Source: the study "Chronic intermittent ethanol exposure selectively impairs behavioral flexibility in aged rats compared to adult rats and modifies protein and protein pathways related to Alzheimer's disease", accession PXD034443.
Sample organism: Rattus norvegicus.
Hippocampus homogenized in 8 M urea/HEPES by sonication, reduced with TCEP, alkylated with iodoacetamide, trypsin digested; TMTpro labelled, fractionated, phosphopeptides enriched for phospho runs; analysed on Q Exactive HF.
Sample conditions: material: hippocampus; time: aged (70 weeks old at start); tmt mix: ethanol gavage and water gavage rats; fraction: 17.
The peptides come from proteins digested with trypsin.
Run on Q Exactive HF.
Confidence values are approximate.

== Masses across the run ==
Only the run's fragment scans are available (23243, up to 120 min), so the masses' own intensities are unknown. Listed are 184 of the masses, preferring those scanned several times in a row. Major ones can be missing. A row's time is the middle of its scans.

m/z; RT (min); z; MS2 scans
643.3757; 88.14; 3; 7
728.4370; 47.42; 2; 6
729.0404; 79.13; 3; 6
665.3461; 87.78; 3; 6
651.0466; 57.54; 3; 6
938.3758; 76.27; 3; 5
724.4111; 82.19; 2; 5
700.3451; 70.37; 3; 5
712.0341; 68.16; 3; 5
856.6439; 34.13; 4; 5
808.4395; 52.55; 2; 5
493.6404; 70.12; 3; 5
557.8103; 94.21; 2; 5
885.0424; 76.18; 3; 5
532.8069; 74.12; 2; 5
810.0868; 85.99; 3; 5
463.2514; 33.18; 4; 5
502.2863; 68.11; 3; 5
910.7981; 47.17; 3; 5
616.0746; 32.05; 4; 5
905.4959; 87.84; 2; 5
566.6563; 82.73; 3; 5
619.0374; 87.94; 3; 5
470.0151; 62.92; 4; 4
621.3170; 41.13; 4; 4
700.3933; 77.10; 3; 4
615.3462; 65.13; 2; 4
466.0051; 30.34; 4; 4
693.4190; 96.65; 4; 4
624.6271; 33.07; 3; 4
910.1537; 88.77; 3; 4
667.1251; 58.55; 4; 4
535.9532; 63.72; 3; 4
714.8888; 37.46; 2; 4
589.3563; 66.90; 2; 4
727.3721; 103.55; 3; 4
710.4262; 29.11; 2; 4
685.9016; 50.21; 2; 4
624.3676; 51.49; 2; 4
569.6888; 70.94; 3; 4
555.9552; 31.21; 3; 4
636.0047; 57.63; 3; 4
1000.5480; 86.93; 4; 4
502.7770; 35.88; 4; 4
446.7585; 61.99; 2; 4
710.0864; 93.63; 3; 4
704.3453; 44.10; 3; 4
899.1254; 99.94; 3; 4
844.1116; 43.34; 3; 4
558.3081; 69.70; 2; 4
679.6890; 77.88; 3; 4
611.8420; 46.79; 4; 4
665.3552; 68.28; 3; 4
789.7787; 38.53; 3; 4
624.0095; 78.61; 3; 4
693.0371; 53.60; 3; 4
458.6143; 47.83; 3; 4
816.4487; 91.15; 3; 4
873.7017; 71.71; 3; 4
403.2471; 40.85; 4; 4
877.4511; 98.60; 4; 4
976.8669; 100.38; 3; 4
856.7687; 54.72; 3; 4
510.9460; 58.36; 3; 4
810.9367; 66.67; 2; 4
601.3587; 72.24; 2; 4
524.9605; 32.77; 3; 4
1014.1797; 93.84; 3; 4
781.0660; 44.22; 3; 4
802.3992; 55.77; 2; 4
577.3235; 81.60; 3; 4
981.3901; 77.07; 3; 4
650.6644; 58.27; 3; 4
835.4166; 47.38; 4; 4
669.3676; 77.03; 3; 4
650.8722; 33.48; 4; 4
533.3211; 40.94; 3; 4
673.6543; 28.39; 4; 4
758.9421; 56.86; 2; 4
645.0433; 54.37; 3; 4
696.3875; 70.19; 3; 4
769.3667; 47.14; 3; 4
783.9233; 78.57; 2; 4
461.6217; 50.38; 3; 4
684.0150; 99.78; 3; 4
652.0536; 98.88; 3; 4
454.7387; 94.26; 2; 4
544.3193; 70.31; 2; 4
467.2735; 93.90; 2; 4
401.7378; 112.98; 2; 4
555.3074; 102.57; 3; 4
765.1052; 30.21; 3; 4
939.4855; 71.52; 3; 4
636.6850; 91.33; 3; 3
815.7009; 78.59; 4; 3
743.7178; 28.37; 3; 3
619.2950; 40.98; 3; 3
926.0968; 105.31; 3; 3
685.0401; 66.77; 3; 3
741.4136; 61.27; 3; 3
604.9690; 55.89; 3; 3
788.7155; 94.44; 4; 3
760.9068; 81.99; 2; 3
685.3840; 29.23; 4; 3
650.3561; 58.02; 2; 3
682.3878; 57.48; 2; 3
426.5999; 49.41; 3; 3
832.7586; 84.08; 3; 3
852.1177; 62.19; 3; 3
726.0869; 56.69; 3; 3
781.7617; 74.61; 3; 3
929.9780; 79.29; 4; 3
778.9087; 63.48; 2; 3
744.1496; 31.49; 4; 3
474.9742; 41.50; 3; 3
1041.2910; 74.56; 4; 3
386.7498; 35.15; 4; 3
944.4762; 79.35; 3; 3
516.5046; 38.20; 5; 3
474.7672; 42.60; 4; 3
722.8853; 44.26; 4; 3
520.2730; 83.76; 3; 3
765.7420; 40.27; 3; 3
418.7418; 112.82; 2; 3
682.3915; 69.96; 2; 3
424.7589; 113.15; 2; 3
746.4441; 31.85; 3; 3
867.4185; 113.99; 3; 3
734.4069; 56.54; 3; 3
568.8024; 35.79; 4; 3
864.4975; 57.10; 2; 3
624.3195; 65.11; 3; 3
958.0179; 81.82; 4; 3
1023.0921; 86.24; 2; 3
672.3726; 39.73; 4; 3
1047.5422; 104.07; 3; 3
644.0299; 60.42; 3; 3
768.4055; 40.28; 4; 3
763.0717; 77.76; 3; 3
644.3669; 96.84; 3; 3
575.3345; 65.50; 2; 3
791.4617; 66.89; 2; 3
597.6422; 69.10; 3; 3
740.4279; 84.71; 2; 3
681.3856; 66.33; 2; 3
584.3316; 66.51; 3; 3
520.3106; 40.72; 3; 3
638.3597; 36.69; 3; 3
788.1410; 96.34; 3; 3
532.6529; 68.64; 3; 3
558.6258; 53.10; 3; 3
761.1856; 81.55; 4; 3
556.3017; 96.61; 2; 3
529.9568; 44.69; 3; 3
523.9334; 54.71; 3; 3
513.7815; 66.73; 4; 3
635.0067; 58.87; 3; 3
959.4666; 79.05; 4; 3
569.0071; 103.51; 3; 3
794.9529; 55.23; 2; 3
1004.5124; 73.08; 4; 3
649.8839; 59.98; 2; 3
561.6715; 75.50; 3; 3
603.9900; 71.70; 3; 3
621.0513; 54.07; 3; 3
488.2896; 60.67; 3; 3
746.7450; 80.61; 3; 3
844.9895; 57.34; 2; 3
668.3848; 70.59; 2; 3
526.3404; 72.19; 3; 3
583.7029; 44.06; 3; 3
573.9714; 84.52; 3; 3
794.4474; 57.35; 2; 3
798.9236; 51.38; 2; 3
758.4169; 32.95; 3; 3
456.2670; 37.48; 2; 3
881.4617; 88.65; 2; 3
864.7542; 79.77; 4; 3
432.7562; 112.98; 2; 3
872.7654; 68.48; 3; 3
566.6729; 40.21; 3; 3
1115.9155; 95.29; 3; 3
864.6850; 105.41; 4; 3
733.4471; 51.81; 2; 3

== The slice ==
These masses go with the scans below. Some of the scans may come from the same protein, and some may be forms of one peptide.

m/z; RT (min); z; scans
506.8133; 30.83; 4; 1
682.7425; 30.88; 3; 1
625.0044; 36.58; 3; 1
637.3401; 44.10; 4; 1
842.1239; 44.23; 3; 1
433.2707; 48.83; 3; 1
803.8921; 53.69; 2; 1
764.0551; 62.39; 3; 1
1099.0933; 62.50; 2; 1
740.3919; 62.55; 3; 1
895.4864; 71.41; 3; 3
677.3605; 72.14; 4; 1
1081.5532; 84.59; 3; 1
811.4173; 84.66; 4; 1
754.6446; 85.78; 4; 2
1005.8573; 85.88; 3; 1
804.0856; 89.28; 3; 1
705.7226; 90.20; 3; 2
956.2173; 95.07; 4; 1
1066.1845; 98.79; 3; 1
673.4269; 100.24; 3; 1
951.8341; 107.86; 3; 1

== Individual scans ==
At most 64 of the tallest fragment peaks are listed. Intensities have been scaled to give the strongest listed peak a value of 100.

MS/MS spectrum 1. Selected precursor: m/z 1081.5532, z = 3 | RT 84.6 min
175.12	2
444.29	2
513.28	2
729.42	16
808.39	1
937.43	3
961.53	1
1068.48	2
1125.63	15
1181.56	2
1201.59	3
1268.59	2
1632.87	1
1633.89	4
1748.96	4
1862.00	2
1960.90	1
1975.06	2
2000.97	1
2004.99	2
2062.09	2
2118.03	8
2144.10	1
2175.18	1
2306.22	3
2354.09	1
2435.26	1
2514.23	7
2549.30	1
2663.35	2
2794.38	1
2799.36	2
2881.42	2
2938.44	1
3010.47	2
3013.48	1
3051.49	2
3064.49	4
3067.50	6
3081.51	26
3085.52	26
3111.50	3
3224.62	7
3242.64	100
Call: [TMTpro]-GSMNNEMLSPEVGPVRDPLADGVEVLGR, 99%
Peak identities:
parent: 3242.64
y7: 729.42
y11: 1125.63
b17: 2118.03
b21: 2514.23
y17: 1748.96
b6: 937.43
y22: 2306.22
b9: 1268.59
y19: 1975.06
b8: 1181.56
b7: 1068.48
b27-NH3: 3051.49
b24: 2799.36
y20: 2062.09
y1: 175.12
y4: 444.29
y25: 2663.35
y27: 2881.42
y24: 2549.30
y23: 2435.26
b5: 808.39
y21: 2175.18
y26: 2794.38
y16-NH3: 1632.87

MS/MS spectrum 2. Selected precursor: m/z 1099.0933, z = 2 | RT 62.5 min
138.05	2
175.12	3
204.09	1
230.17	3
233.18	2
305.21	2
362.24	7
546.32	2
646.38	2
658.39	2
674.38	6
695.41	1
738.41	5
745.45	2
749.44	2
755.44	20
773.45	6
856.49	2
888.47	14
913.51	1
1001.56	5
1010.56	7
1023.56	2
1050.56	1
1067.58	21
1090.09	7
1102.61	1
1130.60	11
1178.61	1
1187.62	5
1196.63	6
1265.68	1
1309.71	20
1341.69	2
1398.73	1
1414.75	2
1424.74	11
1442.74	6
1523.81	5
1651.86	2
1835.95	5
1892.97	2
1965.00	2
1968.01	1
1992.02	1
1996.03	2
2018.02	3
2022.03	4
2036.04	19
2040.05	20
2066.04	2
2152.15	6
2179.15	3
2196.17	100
Call: [TMTpro]-GPSQVDLEGPGTPPTTLAR, 99%
Peak identities:
y11: 1067.58
y7: 755.44
y13: 1309.71
b6: 888.47
y14: 1424.74
b8: 1130.60
parent-H2O++: 1090.09
b1: 362.24
y10: 1010.56
b4: 674.38
y12: 1196.63
b12: 1442.74
b5: 773.45
y7-NH3: 738.41
y18: 1835.95
b7: 1001.56
y15: 1523.81
b9: 1187.62
y1: 175.12
cleaved tag: 305.21
b3: 546.32
y16: 1651.86
y6: 658.39
a5: 745.45
y8: 856.49
a12: 1414.75
b11: 1341.69
a4: 646.38
a8: 1102.61
y9: 913.51
y12-H2O: 1178.61
y11-NH3: 1050.56

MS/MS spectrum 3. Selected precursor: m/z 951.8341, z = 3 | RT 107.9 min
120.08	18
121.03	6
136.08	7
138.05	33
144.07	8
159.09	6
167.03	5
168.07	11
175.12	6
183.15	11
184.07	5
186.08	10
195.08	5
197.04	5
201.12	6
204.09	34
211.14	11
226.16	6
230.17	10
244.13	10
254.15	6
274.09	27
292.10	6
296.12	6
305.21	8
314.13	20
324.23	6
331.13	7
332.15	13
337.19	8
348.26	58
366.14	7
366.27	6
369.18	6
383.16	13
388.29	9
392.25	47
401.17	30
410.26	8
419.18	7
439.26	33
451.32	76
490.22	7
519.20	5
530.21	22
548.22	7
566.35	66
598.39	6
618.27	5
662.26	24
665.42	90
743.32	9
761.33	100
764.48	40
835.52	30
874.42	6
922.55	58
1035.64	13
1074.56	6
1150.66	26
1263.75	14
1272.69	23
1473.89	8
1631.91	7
Call: [Acetyl]-TSTSENVLFGMGNPLLDISAVVDK[TMTpro], 99%
Peak identities:
b7: 761.33
y3: 665.42
y1: 451.32
y2: 566.35
y6: 922.55
y4: 764.48
internal PLLD: 439.26
y5: 835.52
b4-H2O: 401.17
y8: 1150.66
b6: 662.26
b5-H2O: 530.21
b3-H2O: 314.13
imm F: 120.08
y9: 1263.75
b3: 332.15
y7: 1035.64
internal PL-CO: 183.15
internal PL: 211.14
b7-H2O: 743.32
cleaved tag: 305.21
b1: 144.07
y11: 1473.89
internal SEN: 331.13
b5: 548.22
b4: 419.18
internal IS: 201.12
b8: 874.42
internal PLL: 324.23

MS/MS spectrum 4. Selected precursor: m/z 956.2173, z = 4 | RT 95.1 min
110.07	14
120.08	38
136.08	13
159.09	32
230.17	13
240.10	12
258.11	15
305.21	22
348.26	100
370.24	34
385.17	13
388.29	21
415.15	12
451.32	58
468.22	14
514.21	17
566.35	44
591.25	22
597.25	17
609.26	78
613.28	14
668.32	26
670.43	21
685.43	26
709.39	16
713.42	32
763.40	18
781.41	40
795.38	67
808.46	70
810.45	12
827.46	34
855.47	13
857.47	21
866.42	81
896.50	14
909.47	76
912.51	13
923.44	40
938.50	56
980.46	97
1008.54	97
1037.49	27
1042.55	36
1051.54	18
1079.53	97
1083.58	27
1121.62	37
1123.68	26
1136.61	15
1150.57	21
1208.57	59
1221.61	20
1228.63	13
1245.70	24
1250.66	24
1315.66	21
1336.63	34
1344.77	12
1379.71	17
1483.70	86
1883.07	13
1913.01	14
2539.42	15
Call: [TMTpro]-M[Oxidation]ESIQVLEEC[Carbamidomethyl]QNPTADEVLSWSQNFDK[TMTpro], 99%
Peak identities:
b6: 1008.54
b5: 909.47
y1: 451.32
y2: 566.35
b4: 781.41
imm F: 120.08
b7: 1121.62
y6: 1042.55
y4: 827.46
imm W: 159.09
y3: 713.42
b3: 668.32
b8: 1250.66
cleaved tag: 305.21
y8: 1315.66
b4-H2O: 763.40
b9: 1379.71
internal PTADE: 514.21
internal PTADEV: 613.28
y7: 1228.63
internal PTAD: 385.17

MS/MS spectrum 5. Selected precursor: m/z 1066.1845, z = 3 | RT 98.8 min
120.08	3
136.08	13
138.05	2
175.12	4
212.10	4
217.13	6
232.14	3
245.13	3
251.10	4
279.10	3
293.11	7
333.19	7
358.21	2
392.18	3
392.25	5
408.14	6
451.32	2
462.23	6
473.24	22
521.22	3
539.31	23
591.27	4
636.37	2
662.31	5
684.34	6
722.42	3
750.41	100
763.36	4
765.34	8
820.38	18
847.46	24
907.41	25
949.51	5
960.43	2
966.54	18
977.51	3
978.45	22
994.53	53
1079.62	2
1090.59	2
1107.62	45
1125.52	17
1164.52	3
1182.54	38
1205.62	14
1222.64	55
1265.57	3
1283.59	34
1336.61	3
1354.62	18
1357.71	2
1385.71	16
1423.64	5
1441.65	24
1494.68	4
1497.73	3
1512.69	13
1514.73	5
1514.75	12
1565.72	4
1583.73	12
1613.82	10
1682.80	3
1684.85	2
Call: [TMTpro]-SFPNPFLDYEVAASATGFASGTAEETGR, 99%
Peak identities:
b4: 750.41
b8: 1222.64
b6: 994.53
b7: 1107.62
y12: 1182.54
y13: 1283.59
y9: 907.41
b5: 847.46
y15: 1441.65
b2: 539.31
internal PFLD: 473.24
y10: 978.45
a6: 966.54
y14: 1354.62
y8: 820.38
y11: 1125.52
b9: 1385.71
b8-NH3: 1205.62
imm Y: 136.08
y16: 1512.69
b10: 1514.75
y17: 1583.73
b11: 1613.82
internal PFLDYE: 765.34
internal YE: 293.11
y3: 333.19
internal PNPFLD: 684.34
internal DYE: 408.14
y4: 462.23
internal FP-CO: 217.13
y15-H2O: 1423.64
y6: 662.31
b1: 392.25
y7: 763.36
y5: 591.27
y16-H2O: 1494.68
internal DY-CO: 251.10
y17-H2O: 1565.72
internal PN: 212.10
y1: 175.12
b6-NH3: 977.51
y13-H2O: 1265.57
y2: 232.14
internal LDYE: 521.22
y18: 1682.80
internal LDY: 392.18
imm F: 120.08
internal DY: 279.10
y14-H2O: 1336.61
internal FP: 245.13
b10-NH3: 1497.73
a4: 722.42
y12-H2O: 1164.52
b12: 1684.85
b3: 636.37
y10-H2O: 960.43
b7-NH3: 1090.59
internal PFL: 358.21
a7: 1079.62
a9: 1357.71

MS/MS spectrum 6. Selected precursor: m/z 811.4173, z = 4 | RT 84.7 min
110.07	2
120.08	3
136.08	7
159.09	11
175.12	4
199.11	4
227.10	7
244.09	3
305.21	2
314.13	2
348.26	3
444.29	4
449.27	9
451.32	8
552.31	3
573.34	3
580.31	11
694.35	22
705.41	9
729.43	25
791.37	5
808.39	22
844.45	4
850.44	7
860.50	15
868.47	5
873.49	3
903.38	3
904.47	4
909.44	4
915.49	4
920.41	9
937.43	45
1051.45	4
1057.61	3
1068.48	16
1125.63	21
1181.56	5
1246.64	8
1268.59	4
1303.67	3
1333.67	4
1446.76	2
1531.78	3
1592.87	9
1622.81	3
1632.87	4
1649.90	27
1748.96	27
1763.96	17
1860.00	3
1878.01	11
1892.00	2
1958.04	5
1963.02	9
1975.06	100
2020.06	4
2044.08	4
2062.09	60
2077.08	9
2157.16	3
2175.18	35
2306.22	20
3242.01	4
Same neutral mass as scan 1, in a different charge state and at about the same time. Recurring here: that scan's y4, y7, y11, y17, y19, y20, y21 and y22.
Call: [TMTpro]-GSMNNEMLSPEVGPVRDPLADGVEVLGR, 99%
Peak identities:
y19: 1975.06
y20: 2062.09
b6: 937.43
y21: 2175.18
y16: 1649.90
y17: 1748.96
y7: 729.43
b4: 694.35
b5: 808.39
y11: 1125.63
y22: 2306.22
b7: 1068.48
y18: 1878.01
b3: 580.31
y15: 1592.87
b6-NH3: 920.41
b2: 449.27
y24+++: 850.44
internal PE: 227.10
y19-NH3: 1958.04
b8: 1181.56
b5-NH3: 791.37
y9: 915.49
b9: 1268.59
y1: 175.12
b7-NH3: 1051.45
y20-H2O: 2044.08
y8: 844.45
a6: 909.44
internal PE-CO: 199.11
y16-NH3: 1632.87
y4: 444.29
y21-H2O: 2157.16
internal NE: 244.09
y5: 573.34
a3: 552.31
y18-H2O: 1860.00
cleaved tag: 305.21
internal SPE: 314.13

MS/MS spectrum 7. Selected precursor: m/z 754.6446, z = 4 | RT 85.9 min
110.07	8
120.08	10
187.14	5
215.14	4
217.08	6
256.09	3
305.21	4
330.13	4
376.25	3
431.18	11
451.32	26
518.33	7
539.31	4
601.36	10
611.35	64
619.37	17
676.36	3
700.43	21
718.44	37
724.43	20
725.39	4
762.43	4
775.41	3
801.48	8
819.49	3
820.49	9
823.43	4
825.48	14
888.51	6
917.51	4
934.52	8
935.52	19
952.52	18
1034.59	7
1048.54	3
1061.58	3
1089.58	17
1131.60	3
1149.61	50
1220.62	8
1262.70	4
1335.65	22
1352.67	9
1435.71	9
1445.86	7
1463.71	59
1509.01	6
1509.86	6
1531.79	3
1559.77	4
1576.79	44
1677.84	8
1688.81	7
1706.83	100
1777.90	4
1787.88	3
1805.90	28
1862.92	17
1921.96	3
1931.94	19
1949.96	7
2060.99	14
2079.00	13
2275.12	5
Call: [TMTpro]-AYWQVHMDQLEVGSELTLC[Carbamidomethyl]K[TMTpro], 99%
Peak identities:
y2: 611.35
b9: 1463.71
b10: 1576.79
y1: 451.32
b8: 1335.65
y3: 724.43
b5: 952.52
b6: 1089.58
y4: 825.48
b15-NH3: 2060.99
a9: 1435.71
b7: 1220.62
b5-H2O: 934.52
imm H: 110.07
b11-NH3: 1688.81
internal SE: 217.08
internal LT-CO: 187.14
b17-NH3: 2275.12
b2: 539.31
b3: 725.39
cleaved tag: 305.21
internal LT: 215.14
b10-NH3: 1559.77
a6: 1061.58
b12-NH3: 1787.88
b1: 376.25

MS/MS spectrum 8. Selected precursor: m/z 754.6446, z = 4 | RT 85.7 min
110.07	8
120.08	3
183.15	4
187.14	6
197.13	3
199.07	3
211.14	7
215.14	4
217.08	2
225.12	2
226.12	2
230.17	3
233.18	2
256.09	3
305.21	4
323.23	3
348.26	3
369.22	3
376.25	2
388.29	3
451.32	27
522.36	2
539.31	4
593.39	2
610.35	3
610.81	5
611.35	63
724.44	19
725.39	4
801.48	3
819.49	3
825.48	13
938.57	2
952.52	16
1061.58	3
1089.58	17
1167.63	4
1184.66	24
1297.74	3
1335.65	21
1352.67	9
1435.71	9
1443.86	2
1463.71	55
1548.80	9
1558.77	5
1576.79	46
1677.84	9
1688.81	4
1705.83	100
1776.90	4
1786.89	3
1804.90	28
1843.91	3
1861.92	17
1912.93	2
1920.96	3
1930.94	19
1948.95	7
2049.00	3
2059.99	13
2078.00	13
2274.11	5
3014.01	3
The same precursor as scan 7 and at about the same time. The peaks in common include that scan's b6, b8, b9, b10, y1, y2, y3 and y4.
Call: [TMTpro]-AYWQVHMDQLEVGSELTLC[Carbamidomethyl]K[TMTpro], 99%
Peak identities:
b11: 1705.83
y2: 611.35
b9: 1463.71
b10: 1576.79
b12: 1804.90
y1: 451.32
b8: 1335.65
y3: 724.44
b14-H2O: 1930.94
b13: 1861.92
b6: 1089.58
b5: 952.52
y4: 825.48
b15-H2O: 2059.99
b15: 2078.00
a10: 1548.80
a9: 1435.71
a11: 1677.84
imm H: 110.07
b14: 1948.95
internal LT-CO: 187.14
b17-H2O: 2274.11
b7++: 610.81
b10-H2O: 1558.77
cleaved tag: 305.21
b11-NH3: 1688.81
a12: 1776.90
internal LT: 215.14
b3: 725.39
b2: 539.31
internal LT-H2O: 197.13
b12-H2O: 1786.89
b13-H2O: 1843.91
a1: 348.26
a6: 1061.58
a14: 1920.96
internal SE-H2O: 199.07
b1: 376.25
internal SE: 217.08
y5: 938.57

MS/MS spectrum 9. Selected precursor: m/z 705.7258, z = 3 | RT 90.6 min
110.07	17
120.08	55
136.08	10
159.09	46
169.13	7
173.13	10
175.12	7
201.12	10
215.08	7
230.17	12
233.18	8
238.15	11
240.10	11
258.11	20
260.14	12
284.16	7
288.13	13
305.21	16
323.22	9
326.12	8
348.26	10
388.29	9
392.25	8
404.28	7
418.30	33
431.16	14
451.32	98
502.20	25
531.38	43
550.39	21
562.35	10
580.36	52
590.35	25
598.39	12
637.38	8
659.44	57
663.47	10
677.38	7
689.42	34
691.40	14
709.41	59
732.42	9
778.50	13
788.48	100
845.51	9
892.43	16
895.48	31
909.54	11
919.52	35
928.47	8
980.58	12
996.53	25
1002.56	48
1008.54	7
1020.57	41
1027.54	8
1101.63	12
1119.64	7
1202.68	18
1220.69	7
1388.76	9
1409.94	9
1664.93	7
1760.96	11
Call: [TMTpro]-LIQEMTVTWEEK[TMTpro], 99%
Peak identities:
b4: 788.48
y1: 451.32
y3: 709.41
b3: 659.44
y2: 580.36
b6-H2O: 1002.56
imm W: 159.09
b2: 531.38
b6: 1020.57
b5: 919.52
b1: 418.30
y4: 895.48
y5: 996.53
internal QE: 258.11
b8-H2O: 1202.68
cleaved tag: 305.21
y3-H2O: 691.40
internal TW: 288.13
internal TW-CO: 260.14
b7-H2O: 1101.63
internal QE-H2O: 240.10
internal TV: 201.12
y2-H2O: 562.35
internal TV-CO: 173.13
b9-H2O: 1388.76
b7: 1119.64
b8: 1220.69

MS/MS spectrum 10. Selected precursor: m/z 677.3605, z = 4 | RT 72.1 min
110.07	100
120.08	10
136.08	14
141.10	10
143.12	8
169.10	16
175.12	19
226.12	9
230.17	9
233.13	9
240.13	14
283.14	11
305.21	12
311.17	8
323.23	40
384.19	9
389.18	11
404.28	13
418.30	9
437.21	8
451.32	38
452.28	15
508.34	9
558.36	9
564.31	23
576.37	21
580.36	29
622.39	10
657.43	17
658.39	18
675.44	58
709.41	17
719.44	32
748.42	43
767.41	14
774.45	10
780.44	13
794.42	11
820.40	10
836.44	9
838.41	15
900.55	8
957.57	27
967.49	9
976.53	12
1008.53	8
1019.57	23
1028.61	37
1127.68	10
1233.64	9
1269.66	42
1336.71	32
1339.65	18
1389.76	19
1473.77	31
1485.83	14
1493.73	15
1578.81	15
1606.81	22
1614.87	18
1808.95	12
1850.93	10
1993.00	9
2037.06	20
Call: [TMTpro]-VC[Carbamidomethyl]PLPTTEDPGLPFHPNGK[TMTpro] and a sodium ion in place of a proton (+21.982 Da), position not fixed by the fragments, 90%
Peak identities:
imm H: 110.07
y1: 451.32
y4: 719.44
b2: 564.31
b12: 1606.81
b9: 1339.65
b11: 1493.73
a12: 1578.81
b1: 404.28
cleaved tag: 305.21
y3: 622.39
imm F: 120.08
b14: 1850.93
b4: 774.45
y2: 508.34

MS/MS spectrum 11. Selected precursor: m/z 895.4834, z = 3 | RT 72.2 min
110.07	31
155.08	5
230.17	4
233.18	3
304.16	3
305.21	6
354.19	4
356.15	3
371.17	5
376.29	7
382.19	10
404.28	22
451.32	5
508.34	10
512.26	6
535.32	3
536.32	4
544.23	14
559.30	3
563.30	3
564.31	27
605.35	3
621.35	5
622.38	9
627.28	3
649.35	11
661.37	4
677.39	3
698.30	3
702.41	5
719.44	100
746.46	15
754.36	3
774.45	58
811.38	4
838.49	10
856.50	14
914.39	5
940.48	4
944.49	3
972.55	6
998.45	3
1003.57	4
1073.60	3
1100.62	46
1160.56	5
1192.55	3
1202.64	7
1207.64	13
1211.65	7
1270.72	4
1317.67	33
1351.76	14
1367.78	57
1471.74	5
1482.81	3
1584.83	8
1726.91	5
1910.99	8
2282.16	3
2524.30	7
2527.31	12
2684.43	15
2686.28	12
Against scan 10, this peptide measures about 21.98 Da lighter. Shared peaks include scan 10's b1, b2, b4, y1, y2, y3 and y4. Shifted by that mass: scan 10's b9 to 1317.67, b11 to 1471.74, b12 to 1584.83.
Call: [TMTpro]-VC[Carbamidomethyl]PLPTTEDPGLPFHPNGK[TMTpro], 99%
Peak identities:
y4: 719.44
b4: 774.45
y10: 1367.78
y7: 1100.62
b9: 1317.67
imm H: 110.07
b2: 564.31
b1: 404.28
parent: 2684.43
a4: 746.46
y5: 856.50
internal PTTED: 544.23
internal PGLPFH: 649.35
internal PFH: 382.19
y2: 508.34
y3: 622.38
b12: 1584.83
y15: 1910.99
a1: 376.29
b8: 1202.64
cleaved tag: 305.21
b6: 972.55
internal C[Carbamidomethyl]PL: 371.17
b11: 1471.74
y4-NH3: 702.41
y1: 451.32
internal PG: 155.08
y6: 1003.57
a2: 536.32
b3: 661.37
y9: 1270.72
y3-NH3: 605.35
b7: 1073.60
y11: 1482.81

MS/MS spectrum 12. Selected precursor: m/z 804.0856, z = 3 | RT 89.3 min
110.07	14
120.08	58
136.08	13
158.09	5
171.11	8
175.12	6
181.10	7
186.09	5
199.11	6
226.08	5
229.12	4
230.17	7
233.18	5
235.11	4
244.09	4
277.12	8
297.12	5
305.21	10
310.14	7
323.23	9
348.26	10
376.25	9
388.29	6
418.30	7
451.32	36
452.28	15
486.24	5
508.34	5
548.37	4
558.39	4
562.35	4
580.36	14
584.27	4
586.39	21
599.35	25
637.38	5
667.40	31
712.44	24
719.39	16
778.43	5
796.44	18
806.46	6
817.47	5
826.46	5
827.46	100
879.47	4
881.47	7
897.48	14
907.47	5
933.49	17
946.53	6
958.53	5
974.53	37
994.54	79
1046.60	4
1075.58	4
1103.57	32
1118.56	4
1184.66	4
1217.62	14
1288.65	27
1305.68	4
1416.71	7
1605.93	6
Call: [TMTpro]-FFLDFENAQPTESEK[TMTpro], 99%
Peak identities:
b4: 827.46
y6: 994.54
imm F: 120.08
b5: 974.53
y1: 451.32
b6: 1103.57
y3: 667.40
b8: 1288.65
b2: 599.35
b3: 712.44
y4: 796.44
b1: 452.28
y5: 897.48
y2: 580.36
b7: 1217.62
cleaved tag: 305.21
internal FE: 277.12
internal PT-CO: 171.11
internal PT-H2O: 181.10
b9: 1416.71
internal PT: 199.11
a5: 946.53
internal NA: 186.09
internal NA-CO: 158.09
internal EN-H2O: 226.08
y4-H2O: 778.43
a6: 1075.58
y5-H2O: 879.47
internal EN: 244.09
internal LD: 229.12
y2-H2O: 562.35

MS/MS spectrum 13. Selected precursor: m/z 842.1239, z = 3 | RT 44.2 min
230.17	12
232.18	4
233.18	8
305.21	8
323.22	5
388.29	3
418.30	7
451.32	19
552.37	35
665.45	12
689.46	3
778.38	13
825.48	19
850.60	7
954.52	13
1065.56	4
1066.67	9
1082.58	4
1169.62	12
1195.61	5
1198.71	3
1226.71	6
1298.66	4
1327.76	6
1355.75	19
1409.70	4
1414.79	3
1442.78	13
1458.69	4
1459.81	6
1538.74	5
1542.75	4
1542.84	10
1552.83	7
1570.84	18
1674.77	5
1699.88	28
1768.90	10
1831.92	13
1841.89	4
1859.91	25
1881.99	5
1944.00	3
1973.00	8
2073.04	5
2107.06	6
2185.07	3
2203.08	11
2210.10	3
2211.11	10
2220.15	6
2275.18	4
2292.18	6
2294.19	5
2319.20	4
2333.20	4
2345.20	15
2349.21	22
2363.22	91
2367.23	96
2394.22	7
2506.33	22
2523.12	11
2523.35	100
Call: [TMTpro]-LK[TMTpro]SEC[Carbamidomethyl]ESQEC[Carbamidomethyl]ITK[TMTpro], 99%
Peak identities:
y2: 552.37
b9: 1699.88
b10: 1859.91
y1: 451.32
y4: 825.48
b6: 1355.75
b8: 1570.84
b7: 1442.78
a10: 1831.92
y5: 954.52
y7: 1169.62
y3: 665.45
a8: 1542.84
b4: 1066.67
cleaved tag: 305.21
b11: 1973.00
b1: 418.30
b2: 850.60
b8-H2O: 1552.83
a6: 1327.76
b5: 1226.71
y12: 2107.06
y11: 1674.77
y6: 1082.58
y6-NH3: 1065.56
y9: 1458.69
b10-H2O: 1841.89
y8: 1298.66
a5: 1198.71
a7: 1414.79

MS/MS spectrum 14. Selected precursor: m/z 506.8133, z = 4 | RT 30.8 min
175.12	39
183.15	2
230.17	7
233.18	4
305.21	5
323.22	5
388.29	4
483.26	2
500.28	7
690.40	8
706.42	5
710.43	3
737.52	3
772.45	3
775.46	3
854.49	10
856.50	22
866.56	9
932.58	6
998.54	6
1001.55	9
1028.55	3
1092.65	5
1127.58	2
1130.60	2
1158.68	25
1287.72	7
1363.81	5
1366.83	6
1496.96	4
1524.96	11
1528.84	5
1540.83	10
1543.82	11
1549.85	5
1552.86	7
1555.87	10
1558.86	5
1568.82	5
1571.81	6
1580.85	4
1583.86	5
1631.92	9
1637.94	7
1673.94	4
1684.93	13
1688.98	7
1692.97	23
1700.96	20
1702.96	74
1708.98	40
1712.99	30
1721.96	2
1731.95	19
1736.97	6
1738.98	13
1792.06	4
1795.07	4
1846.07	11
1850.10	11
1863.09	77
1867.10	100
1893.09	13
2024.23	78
Call: [TMTpro]-K[TMTpro]EPEK[TMTpro]PIDR, 90%
Peak identities:
parent: 2024.23
y1: 175.12
y7: 1158.68
b5: 1524.96
b8: 1850.10
b2: 866.56
y4: 500.28
y8: 1287.72
y5: 932.58
b4: 1092.65
cleaved tag: 305.21
a5: 1496.96
b1: 737.52
y4-NH3: 483.26

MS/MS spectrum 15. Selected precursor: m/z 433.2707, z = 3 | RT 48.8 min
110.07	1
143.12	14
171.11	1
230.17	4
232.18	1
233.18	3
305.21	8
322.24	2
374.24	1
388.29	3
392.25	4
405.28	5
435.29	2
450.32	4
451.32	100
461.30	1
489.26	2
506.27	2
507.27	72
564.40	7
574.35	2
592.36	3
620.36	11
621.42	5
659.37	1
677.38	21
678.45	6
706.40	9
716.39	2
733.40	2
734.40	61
Call: [TMTpro]-SDLGGIK[TMTpro], 99%
Peak identities:
y1: 451.32
b2: 507.27
b5: 734.40
b4: 677.38
internal LG-CO: 143.12
b3: 620.36
a5: 706.40
cleaved tag: 305.21
y2: 564.40
y4: 678.45
y3: 621.42
b1: 392.25
a3: 592.36
b5-H2O: 716.39
b2-H2O: 489.26
internal LG: 171.11
b4-H2O: 659.37

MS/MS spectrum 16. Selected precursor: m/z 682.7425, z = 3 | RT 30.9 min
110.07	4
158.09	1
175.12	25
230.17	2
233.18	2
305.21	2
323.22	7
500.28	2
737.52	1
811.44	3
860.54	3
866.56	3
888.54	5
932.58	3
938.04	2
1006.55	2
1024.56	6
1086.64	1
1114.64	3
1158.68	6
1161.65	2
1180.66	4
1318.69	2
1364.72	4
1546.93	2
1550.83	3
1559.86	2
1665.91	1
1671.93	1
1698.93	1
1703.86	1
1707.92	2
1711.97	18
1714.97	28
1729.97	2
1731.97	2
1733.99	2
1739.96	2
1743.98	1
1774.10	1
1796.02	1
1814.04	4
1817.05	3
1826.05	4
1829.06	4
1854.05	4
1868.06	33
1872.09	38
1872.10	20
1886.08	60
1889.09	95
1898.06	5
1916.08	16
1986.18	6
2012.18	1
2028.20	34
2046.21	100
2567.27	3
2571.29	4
Call: [TMTpro]-K[TMTpro]EPEK[TMTpro]PIDR and a sodium ion in place of a proton (+21.982 Da), position not fixed by the fragments, 40%
Peak identities:
parent: 2046.21
y1: 175.12
b8: 1872.10
y7: 1158.68
b2: 888.54
a2: 860.54
b4: 1114.64
y5: 932.58
y4: 500.28
cleaved tag: 305.21
b5: 1546.93
a4: 1086.64
y1-NH3: 158.09
b1: 737.52

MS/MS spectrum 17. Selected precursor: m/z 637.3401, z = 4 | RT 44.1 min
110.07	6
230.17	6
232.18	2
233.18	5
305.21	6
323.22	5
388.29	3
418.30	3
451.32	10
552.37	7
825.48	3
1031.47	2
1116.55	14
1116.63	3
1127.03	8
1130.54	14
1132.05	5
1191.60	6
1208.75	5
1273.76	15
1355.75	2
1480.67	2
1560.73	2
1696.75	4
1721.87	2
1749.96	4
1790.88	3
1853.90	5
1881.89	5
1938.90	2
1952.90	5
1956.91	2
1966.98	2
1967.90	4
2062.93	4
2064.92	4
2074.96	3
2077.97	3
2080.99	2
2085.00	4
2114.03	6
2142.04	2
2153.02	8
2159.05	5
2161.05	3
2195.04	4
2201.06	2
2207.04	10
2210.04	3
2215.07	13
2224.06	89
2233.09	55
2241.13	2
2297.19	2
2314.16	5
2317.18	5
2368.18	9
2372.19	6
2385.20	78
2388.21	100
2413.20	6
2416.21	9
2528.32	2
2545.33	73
Call: [TMTpro]-LK[TMTpro]SEC[Carbamidomethyl]ESQEC[Carbamidomethyl]ITK[TMTpro] and a sodium ion in place of a proton (+21.982 Da), position not fixed by the fragments, 40%
Peak identities:
y1: 451.32
y2: 552.37
cleaved tag: 305.21
y7: 1191.60
b10: 1881.89
a10: 1853.90
y11: 1696.75
b1: 418.30
y4: 825.48
b6: 1355.75
y9: 1480.67
b9: 1721.87

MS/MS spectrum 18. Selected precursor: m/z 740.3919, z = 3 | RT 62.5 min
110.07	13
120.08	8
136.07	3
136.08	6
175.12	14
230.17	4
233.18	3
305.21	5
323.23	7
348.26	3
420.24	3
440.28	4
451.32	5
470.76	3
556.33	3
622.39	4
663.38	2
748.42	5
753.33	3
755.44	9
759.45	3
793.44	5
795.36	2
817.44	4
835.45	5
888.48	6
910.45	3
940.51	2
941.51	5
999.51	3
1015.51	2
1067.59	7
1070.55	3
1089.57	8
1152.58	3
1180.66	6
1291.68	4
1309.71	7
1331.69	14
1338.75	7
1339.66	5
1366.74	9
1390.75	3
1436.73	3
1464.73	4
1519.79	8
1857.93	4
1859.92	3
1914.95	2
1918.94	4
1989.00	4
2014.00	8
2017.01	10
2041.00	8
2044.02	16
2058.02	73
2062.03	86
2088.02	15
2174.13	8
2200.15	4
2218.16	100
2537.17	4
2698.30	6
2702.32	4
Call: [TMTpro]-GPSQVDLEGPGTPPTTLAR with a sodium ion in place of a proton (+21.982 Da); the site is not settled, 40%
Peak identities:
y1: 175.12
y13: 1331.69
y7: 755.44
y11: 1067.59
b6: 888.48
cleaved tag: 305.21
b12: 1464.73
y18: 1857.93
a12: 1436.73
b8: 1152.58

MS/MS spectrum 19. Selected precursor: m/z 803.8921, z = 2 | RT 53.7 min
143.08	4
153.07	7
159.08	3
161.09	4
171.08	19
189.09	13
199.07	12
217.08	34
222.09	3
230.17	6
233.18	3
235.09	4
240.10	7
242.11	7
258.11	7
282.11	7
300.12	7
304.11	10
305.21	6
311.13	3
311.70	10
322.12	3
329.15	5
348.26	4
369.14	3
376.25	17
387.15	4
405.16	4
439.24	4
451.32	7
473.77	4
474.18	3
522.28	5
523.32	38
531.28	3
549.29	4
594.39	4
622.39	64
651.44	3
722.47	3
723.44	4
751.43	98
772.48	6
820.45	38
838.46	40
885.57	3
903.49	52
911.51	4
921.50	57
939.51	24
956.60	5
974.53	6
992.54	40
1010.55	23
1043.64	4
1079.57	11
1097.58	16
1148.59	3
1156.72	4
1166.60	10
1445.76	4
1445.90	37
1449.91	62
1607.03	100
Call: [TMTpro]-AFVESTASSTSES, 99%
Peak identities:
b4: 751.43
b3: 622.39
b6-H2O: 921.50
b5: 838.46
b7-H2O: 992.54
b5-H2O: 820.45
b2: 523.32
y2-H2O: 217.08
b6: 939.51
b7: 1010.55
internal ST-H2O: 171.08
b1: 376.25
b8: 1097.58
internal ST: 189.09
b8-H2O: 1079.57
y3-H2O: 304.11
b9-H2O: 1166.60
cleaved tag: 305.21
a4: 723.44
a6: 911.51
a3: 594.39
y2: 235.09
internal ST-CO: 161.09
y4-H2O: 405.16
a1: 348.26
y3: 322.12
internal AS: 159.08

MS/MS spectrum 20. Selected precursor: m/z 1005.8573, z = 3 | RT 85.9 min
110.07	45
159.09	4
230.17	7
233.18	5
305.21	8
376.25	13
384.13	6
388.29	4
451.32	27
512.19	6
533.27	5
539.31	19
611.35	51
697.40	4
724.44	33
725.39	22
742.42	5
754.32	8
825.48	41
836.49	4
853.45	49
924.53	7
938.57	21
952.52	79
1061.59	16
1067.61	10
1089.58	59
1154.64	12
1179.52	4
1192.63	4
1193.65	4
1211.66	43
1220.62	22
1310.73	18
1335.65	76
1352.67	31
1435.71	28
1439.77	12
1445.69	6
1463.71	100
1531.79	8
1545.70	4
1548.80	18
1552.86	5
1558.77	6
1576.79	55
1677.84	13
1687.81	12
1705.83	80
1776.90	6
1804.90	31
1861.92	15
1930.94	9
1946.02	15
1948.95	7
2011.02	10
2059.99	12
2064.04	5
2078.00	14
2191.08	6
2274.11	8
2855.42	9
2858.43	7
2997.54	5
The same neutral mass as scan 7, at another charge and at about the same time. Shared peaks include that scan's b7, b8, b9, b10, y1, y2, y3 and y4.
Call: [TMTpro]-AYWQVHMDQLEVGSELTLC[Carbamidomethyl]K[TMTpro], 99%
Peak identities:
b9: 1463.71
b11: 1705.83
b5: 952.52
b8: 1335.65
b6: 1089.58
b10: 1576.79
y2: 611.35
b4: 853.45
imm H: 110.07
y8: 1211.66
y4: 825.48
y3: 724.44
b12: 1804.90
a9: 1435.71
y1: 451.32
b7: 1220.62
b3: 725.39
y5: 938.57
b2: 539.31
y9: 1310.73
a10: 1548.80
a6: 1061.59
b13: 1861.92
b15: 2078.00
b1: 376.25
a11: 1677.84
y7: 1154.64
b15-H2O: 2059.99
y10: 1439.77
b11-H2O: 1687.81
y6: 1067.61
b14-H2O: 1930.94
b17-H2O: 2274.11
cleaved tag: 305.21
a5: 924.53
b14: 1948.95
internal HMD: 384.13
a12: 1776.90
b10-H2O: 1558.77
b16: 2191.08
internal HMDQ: 512.19
b9-H2O: 1445.69
y11: 1552.86
y15: 2064.04
imm W: 159.09
y8-H2O: 1193.65
a3: 697.40
a7: 1192.63

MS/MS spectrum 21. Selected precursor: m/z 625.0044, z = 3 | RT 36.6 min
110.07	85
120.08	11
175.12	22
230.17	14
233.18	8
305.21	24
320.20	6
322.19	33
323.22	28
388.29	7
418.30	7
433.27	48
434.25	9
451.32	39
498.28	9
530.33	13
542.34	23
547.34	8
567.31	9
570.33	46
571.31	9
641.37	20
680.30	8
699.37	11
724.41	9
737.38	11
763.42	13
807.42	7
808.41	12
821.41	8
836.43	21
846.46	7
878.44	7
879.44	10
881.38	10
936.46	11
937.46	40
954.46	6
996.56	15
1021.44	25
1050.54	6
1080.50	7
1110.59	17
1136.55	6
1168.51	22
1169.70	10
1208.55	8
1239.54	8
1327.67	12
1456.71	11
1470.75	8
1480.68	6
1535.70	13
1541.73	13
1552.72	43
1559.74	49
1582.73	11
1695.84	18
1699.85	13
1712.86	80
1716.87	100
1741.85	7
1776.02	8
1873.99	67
Call: [TMTpro]-LETDDQEMK[TMTpro]R, 90%
Peak identities:
cleaved tag: 305.21
y1: 175.12
y6: 1110.59
b4: 763.42
y4++: 434.25
y5++: 498.28
b2: 547.34
b1: 418.30
b5: 878.44

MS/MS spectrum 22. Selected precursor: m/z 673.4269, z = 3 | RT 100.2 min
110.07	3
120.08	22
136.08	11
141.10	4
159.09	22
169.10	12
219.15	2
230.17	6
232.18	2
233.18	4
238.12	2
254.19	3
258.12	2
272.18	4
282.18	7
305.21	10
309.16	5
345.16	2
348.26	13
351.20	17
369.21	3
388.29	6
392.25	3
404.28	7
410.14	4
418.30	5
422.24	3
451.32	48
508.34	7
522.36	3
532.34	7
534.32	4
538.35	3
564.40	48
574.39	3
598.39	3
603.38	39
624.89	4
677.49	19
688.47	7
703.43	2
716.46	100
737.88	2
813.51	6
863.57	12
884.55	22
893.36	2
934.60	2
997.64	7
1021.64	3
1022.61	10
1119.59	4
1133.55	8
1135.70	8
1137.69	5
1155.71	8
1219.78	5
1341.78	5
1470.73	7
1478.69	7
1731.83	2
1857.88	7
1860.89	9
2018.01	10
Call: [TMTpro]-VQAIPAISAWILK[TMTpro], 99%
Peak identities:
b4: 716.46
y1: 451.32
y2: 564.40
b3: 603.38
imm W: 159.09
b6: 884.55
y3: 677.49
y4: 863.57
internal PA: 169.10
cleaved tag: 305.21
b9: 1155.71
internal AIP: 282.18
b7: 997.64
b1: 404.28
b2: 532.34
a4: 688.47
b5: 813.51
b9-H2O: 1137.69
b10: 1341.78
internal PA-CO: 141.10
y6: 1021.64
internal PAIS: 369.21
internal SAW: 345.16
y5: 934.60
internal AW: 258.12

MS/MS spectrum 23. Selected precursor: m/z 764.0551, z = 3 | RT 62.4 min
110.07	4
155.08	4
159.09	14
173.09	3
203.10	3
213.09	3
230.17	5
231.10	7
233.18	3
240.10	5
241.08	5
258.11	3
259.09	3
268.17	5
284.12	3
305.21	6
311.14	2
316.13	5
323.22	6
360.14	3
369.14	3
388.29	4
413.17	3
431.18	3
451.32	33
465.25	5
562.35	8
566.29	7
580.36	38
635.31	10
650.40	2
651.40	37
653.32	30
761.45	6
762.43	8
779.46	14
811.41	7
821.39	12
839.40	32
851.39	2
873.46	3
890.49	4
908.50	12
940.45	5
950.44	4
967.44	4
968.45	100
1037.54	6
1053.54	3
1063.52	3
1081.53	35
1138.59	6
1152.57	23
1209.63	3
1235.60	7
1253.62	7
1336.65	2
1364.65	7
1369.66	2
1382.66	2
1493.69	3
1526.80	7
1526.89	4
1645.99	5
Call: [TMTpro]-C[Carbamidomethyl]TSWELATEEQAEK[TMTpro], 99%
Peak identities:
b5: 968.45
y2: 580.36
y3: 651.40
b6: 1081.53
y1: 451.32
b4: 839.40
b3: 653.32
b7: 1152.57
imm W: 159.09
y4: 779.46
b4-H2O: 821.39
y5: 908.50
b3-H2O: 635.31
y2-H2O: 562.35
y4-NH3: 762.43
internal TE: 231.10
a4: 811.41
b8-H2O: 1235.60
b9-H2O: 1364.65
b2: 566.29
b8: 1253.62
y4-H2O: 761.45
cleaved tag: 305.21
y7: 1138.59
y6: 1037.54
internal EQ-H2O: 240.10
a5: 940.45
internal WE: 316.13
internal EE-H2O: 241.08
b1: 465.25
internal AT-H2O: 155.08
b5-H2O: 950.44
y5-H2O: 890.49
internal TE-CO: 203.10
internal EQ: 258.11
internal TEE: 360.14
internal EE: 259.09
a6: 1053.54
b6-H2O: 1063.52
internal AT: 173.09
internal ATEE: 431.18
y8: 1209.63
internal TE-H2O: 213.09
b10-H2O: 1493.69
b9: 1382.66

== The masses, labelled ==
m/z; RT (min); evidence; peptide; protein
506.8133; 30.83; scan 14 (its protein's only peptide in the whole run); [TMTpro]-K[TMTpro]EPEK[TMTpro]PIDR; Sap18 (rests on one peptide)
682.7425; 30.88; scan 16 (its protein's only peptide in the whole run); [TMTpro]-K[TMTpro]EPEK[TMTpro]PIDR plus a sodium ion in place of a proton (+21.982 Da), site not determined (only a guess); Sap18, if the peptide is right (rests on one peptide)
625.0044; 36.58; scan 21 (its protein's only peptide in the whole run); [TMTpro]-LETDDQEMK[TMTpro]R; Camk4 (rests on one peptide)
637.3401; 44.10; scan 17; [TMTpro]-LK[TMTpro]SEC[Carbamidomethyl]ESQEC[Carbamidomethyl]ITK[TMTpro] with a sodium ion in place of a proton (+21.982 Da) (unlocalised) (only a guess); Lancl2, if the peptide is right
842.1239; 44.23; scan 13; [TMTpro]-LK[TMTpro]SEC[Carbamidomethyl]ESQEC[Carbamidomethyl]ITK[TMTpro]; Lancl2
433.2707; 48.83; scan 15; [TMTpro]-SDLGGIK[TMTpro]; Ctsd
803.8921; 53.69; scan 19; [TMTpro]-AFVESTASSTSES; Rgs17
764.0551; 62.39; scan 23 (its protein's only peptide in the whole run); [TMTpro]-C[Carbamidomethyl]TSWELATEEQAEK[TMTpro]; Atrn (rests on one peptide)
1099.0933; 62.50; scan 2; [TMTpro]-GPSQVDLEGPGTPPTTLAR; Pitpnm1
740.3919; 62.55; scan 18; [TMTpro]-GPSQVDLEGPGTPPTTLAR, carrying a sodium ion in place of a proton (+21.982 Da) at an undetermined site (only a guess); Pitpnm1, if the peptide is right
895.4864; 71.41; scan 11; [TMTpro]-VC[Carbamidomethyl]PLPTTEDPGLPFHPNGK[TMTpro]; Lancl2
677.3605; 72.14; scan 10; [TMTpro]-VC[Carbamidomethyl]PLPTTEDPGLPFHPNGK[TMTpro] and a sodium ion in place of a proton (+21.982 Da), position not fixed by the fragments; Lancl2
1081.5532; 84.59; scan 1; [TMTpro]-GSMNNEMLSPEVGPVRDPLADGVEVLGR; Pitpnm1
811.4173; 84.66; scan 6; [TMTpro]-GSMNNEMLSPEVGPVRDPLADGVEVLGR; Pitpnm1
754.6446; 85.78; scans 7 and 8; [TMTpro]-AYWQVHMDQLEVGSELTLC[Carbamidomethyl]K[TMTpro]; Ctsd
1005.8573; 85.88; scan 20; [TMTpro]-AYWQVHMDQLEVGSELTLC[Carbamidomethyl]K[TMTpro]; Ctsd
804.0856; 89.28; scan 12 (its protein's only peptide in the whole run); [TMTpro]-FFLDFENAQPTESEK[TMTpro]; Cyrib (rests on one peptide)
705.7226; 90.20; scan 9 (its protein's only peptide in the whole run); [TMTpro]-LIQEMTVTWEEK[TMTpro]; Kif13b (rests on one peptide)
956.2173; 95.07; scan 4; [TMTpro]-M[Oxidation]ESIQVLEEC[Carbamidomethyl]QNPTADEVLSWSQNFDK[TMTpro]; Rgs17
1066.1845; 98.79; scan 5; [TMTpro]-SFPNPFLDYEVAASATGFASGTAEETGR; Lancl2
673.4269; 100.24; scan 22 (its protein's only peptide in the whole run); [TMTpro]-VQAIPAISAWILK[TMTpro]; Hpgds (rests on one peptide)
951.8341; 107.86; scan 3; [Acetyl]-TSTSENVLFGMGNPLLDISAVVDK[TMTpro]; a variant or close relative of Adk

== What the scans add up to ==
- Scans 1, 2 and 6: 2 peptides of Membrane-associated phosphatidylinositol transfer protein 1 (Pitpnm1, Q5U2N3). These scans cover residues 592-619 and 1210-1228 of its 1242 residues. Scan 18 may belong here too.
- Scans 4 and 19: 2 peptides of Regulator of G-protein signaling 17 (Predicted), isoform CRA_a (Rgs17, A6KIP2). These scans cover residues 61-87 and 198-210 of its 210 residues.
- Scans 5, 10, 11 and 13: 3 peptides of LanC-like protein 2 (Lancl2, F7EU69). These scans cover residues 22-68 and 185-197 of its 470 residues. Scan 17 may belong here too.
- Scans 7, 8, 15 and 20: 2 peptides of Cathepsin D (Ctsd, P24268). These scans cover residues 162-168 and 263-282 of its 407 residues.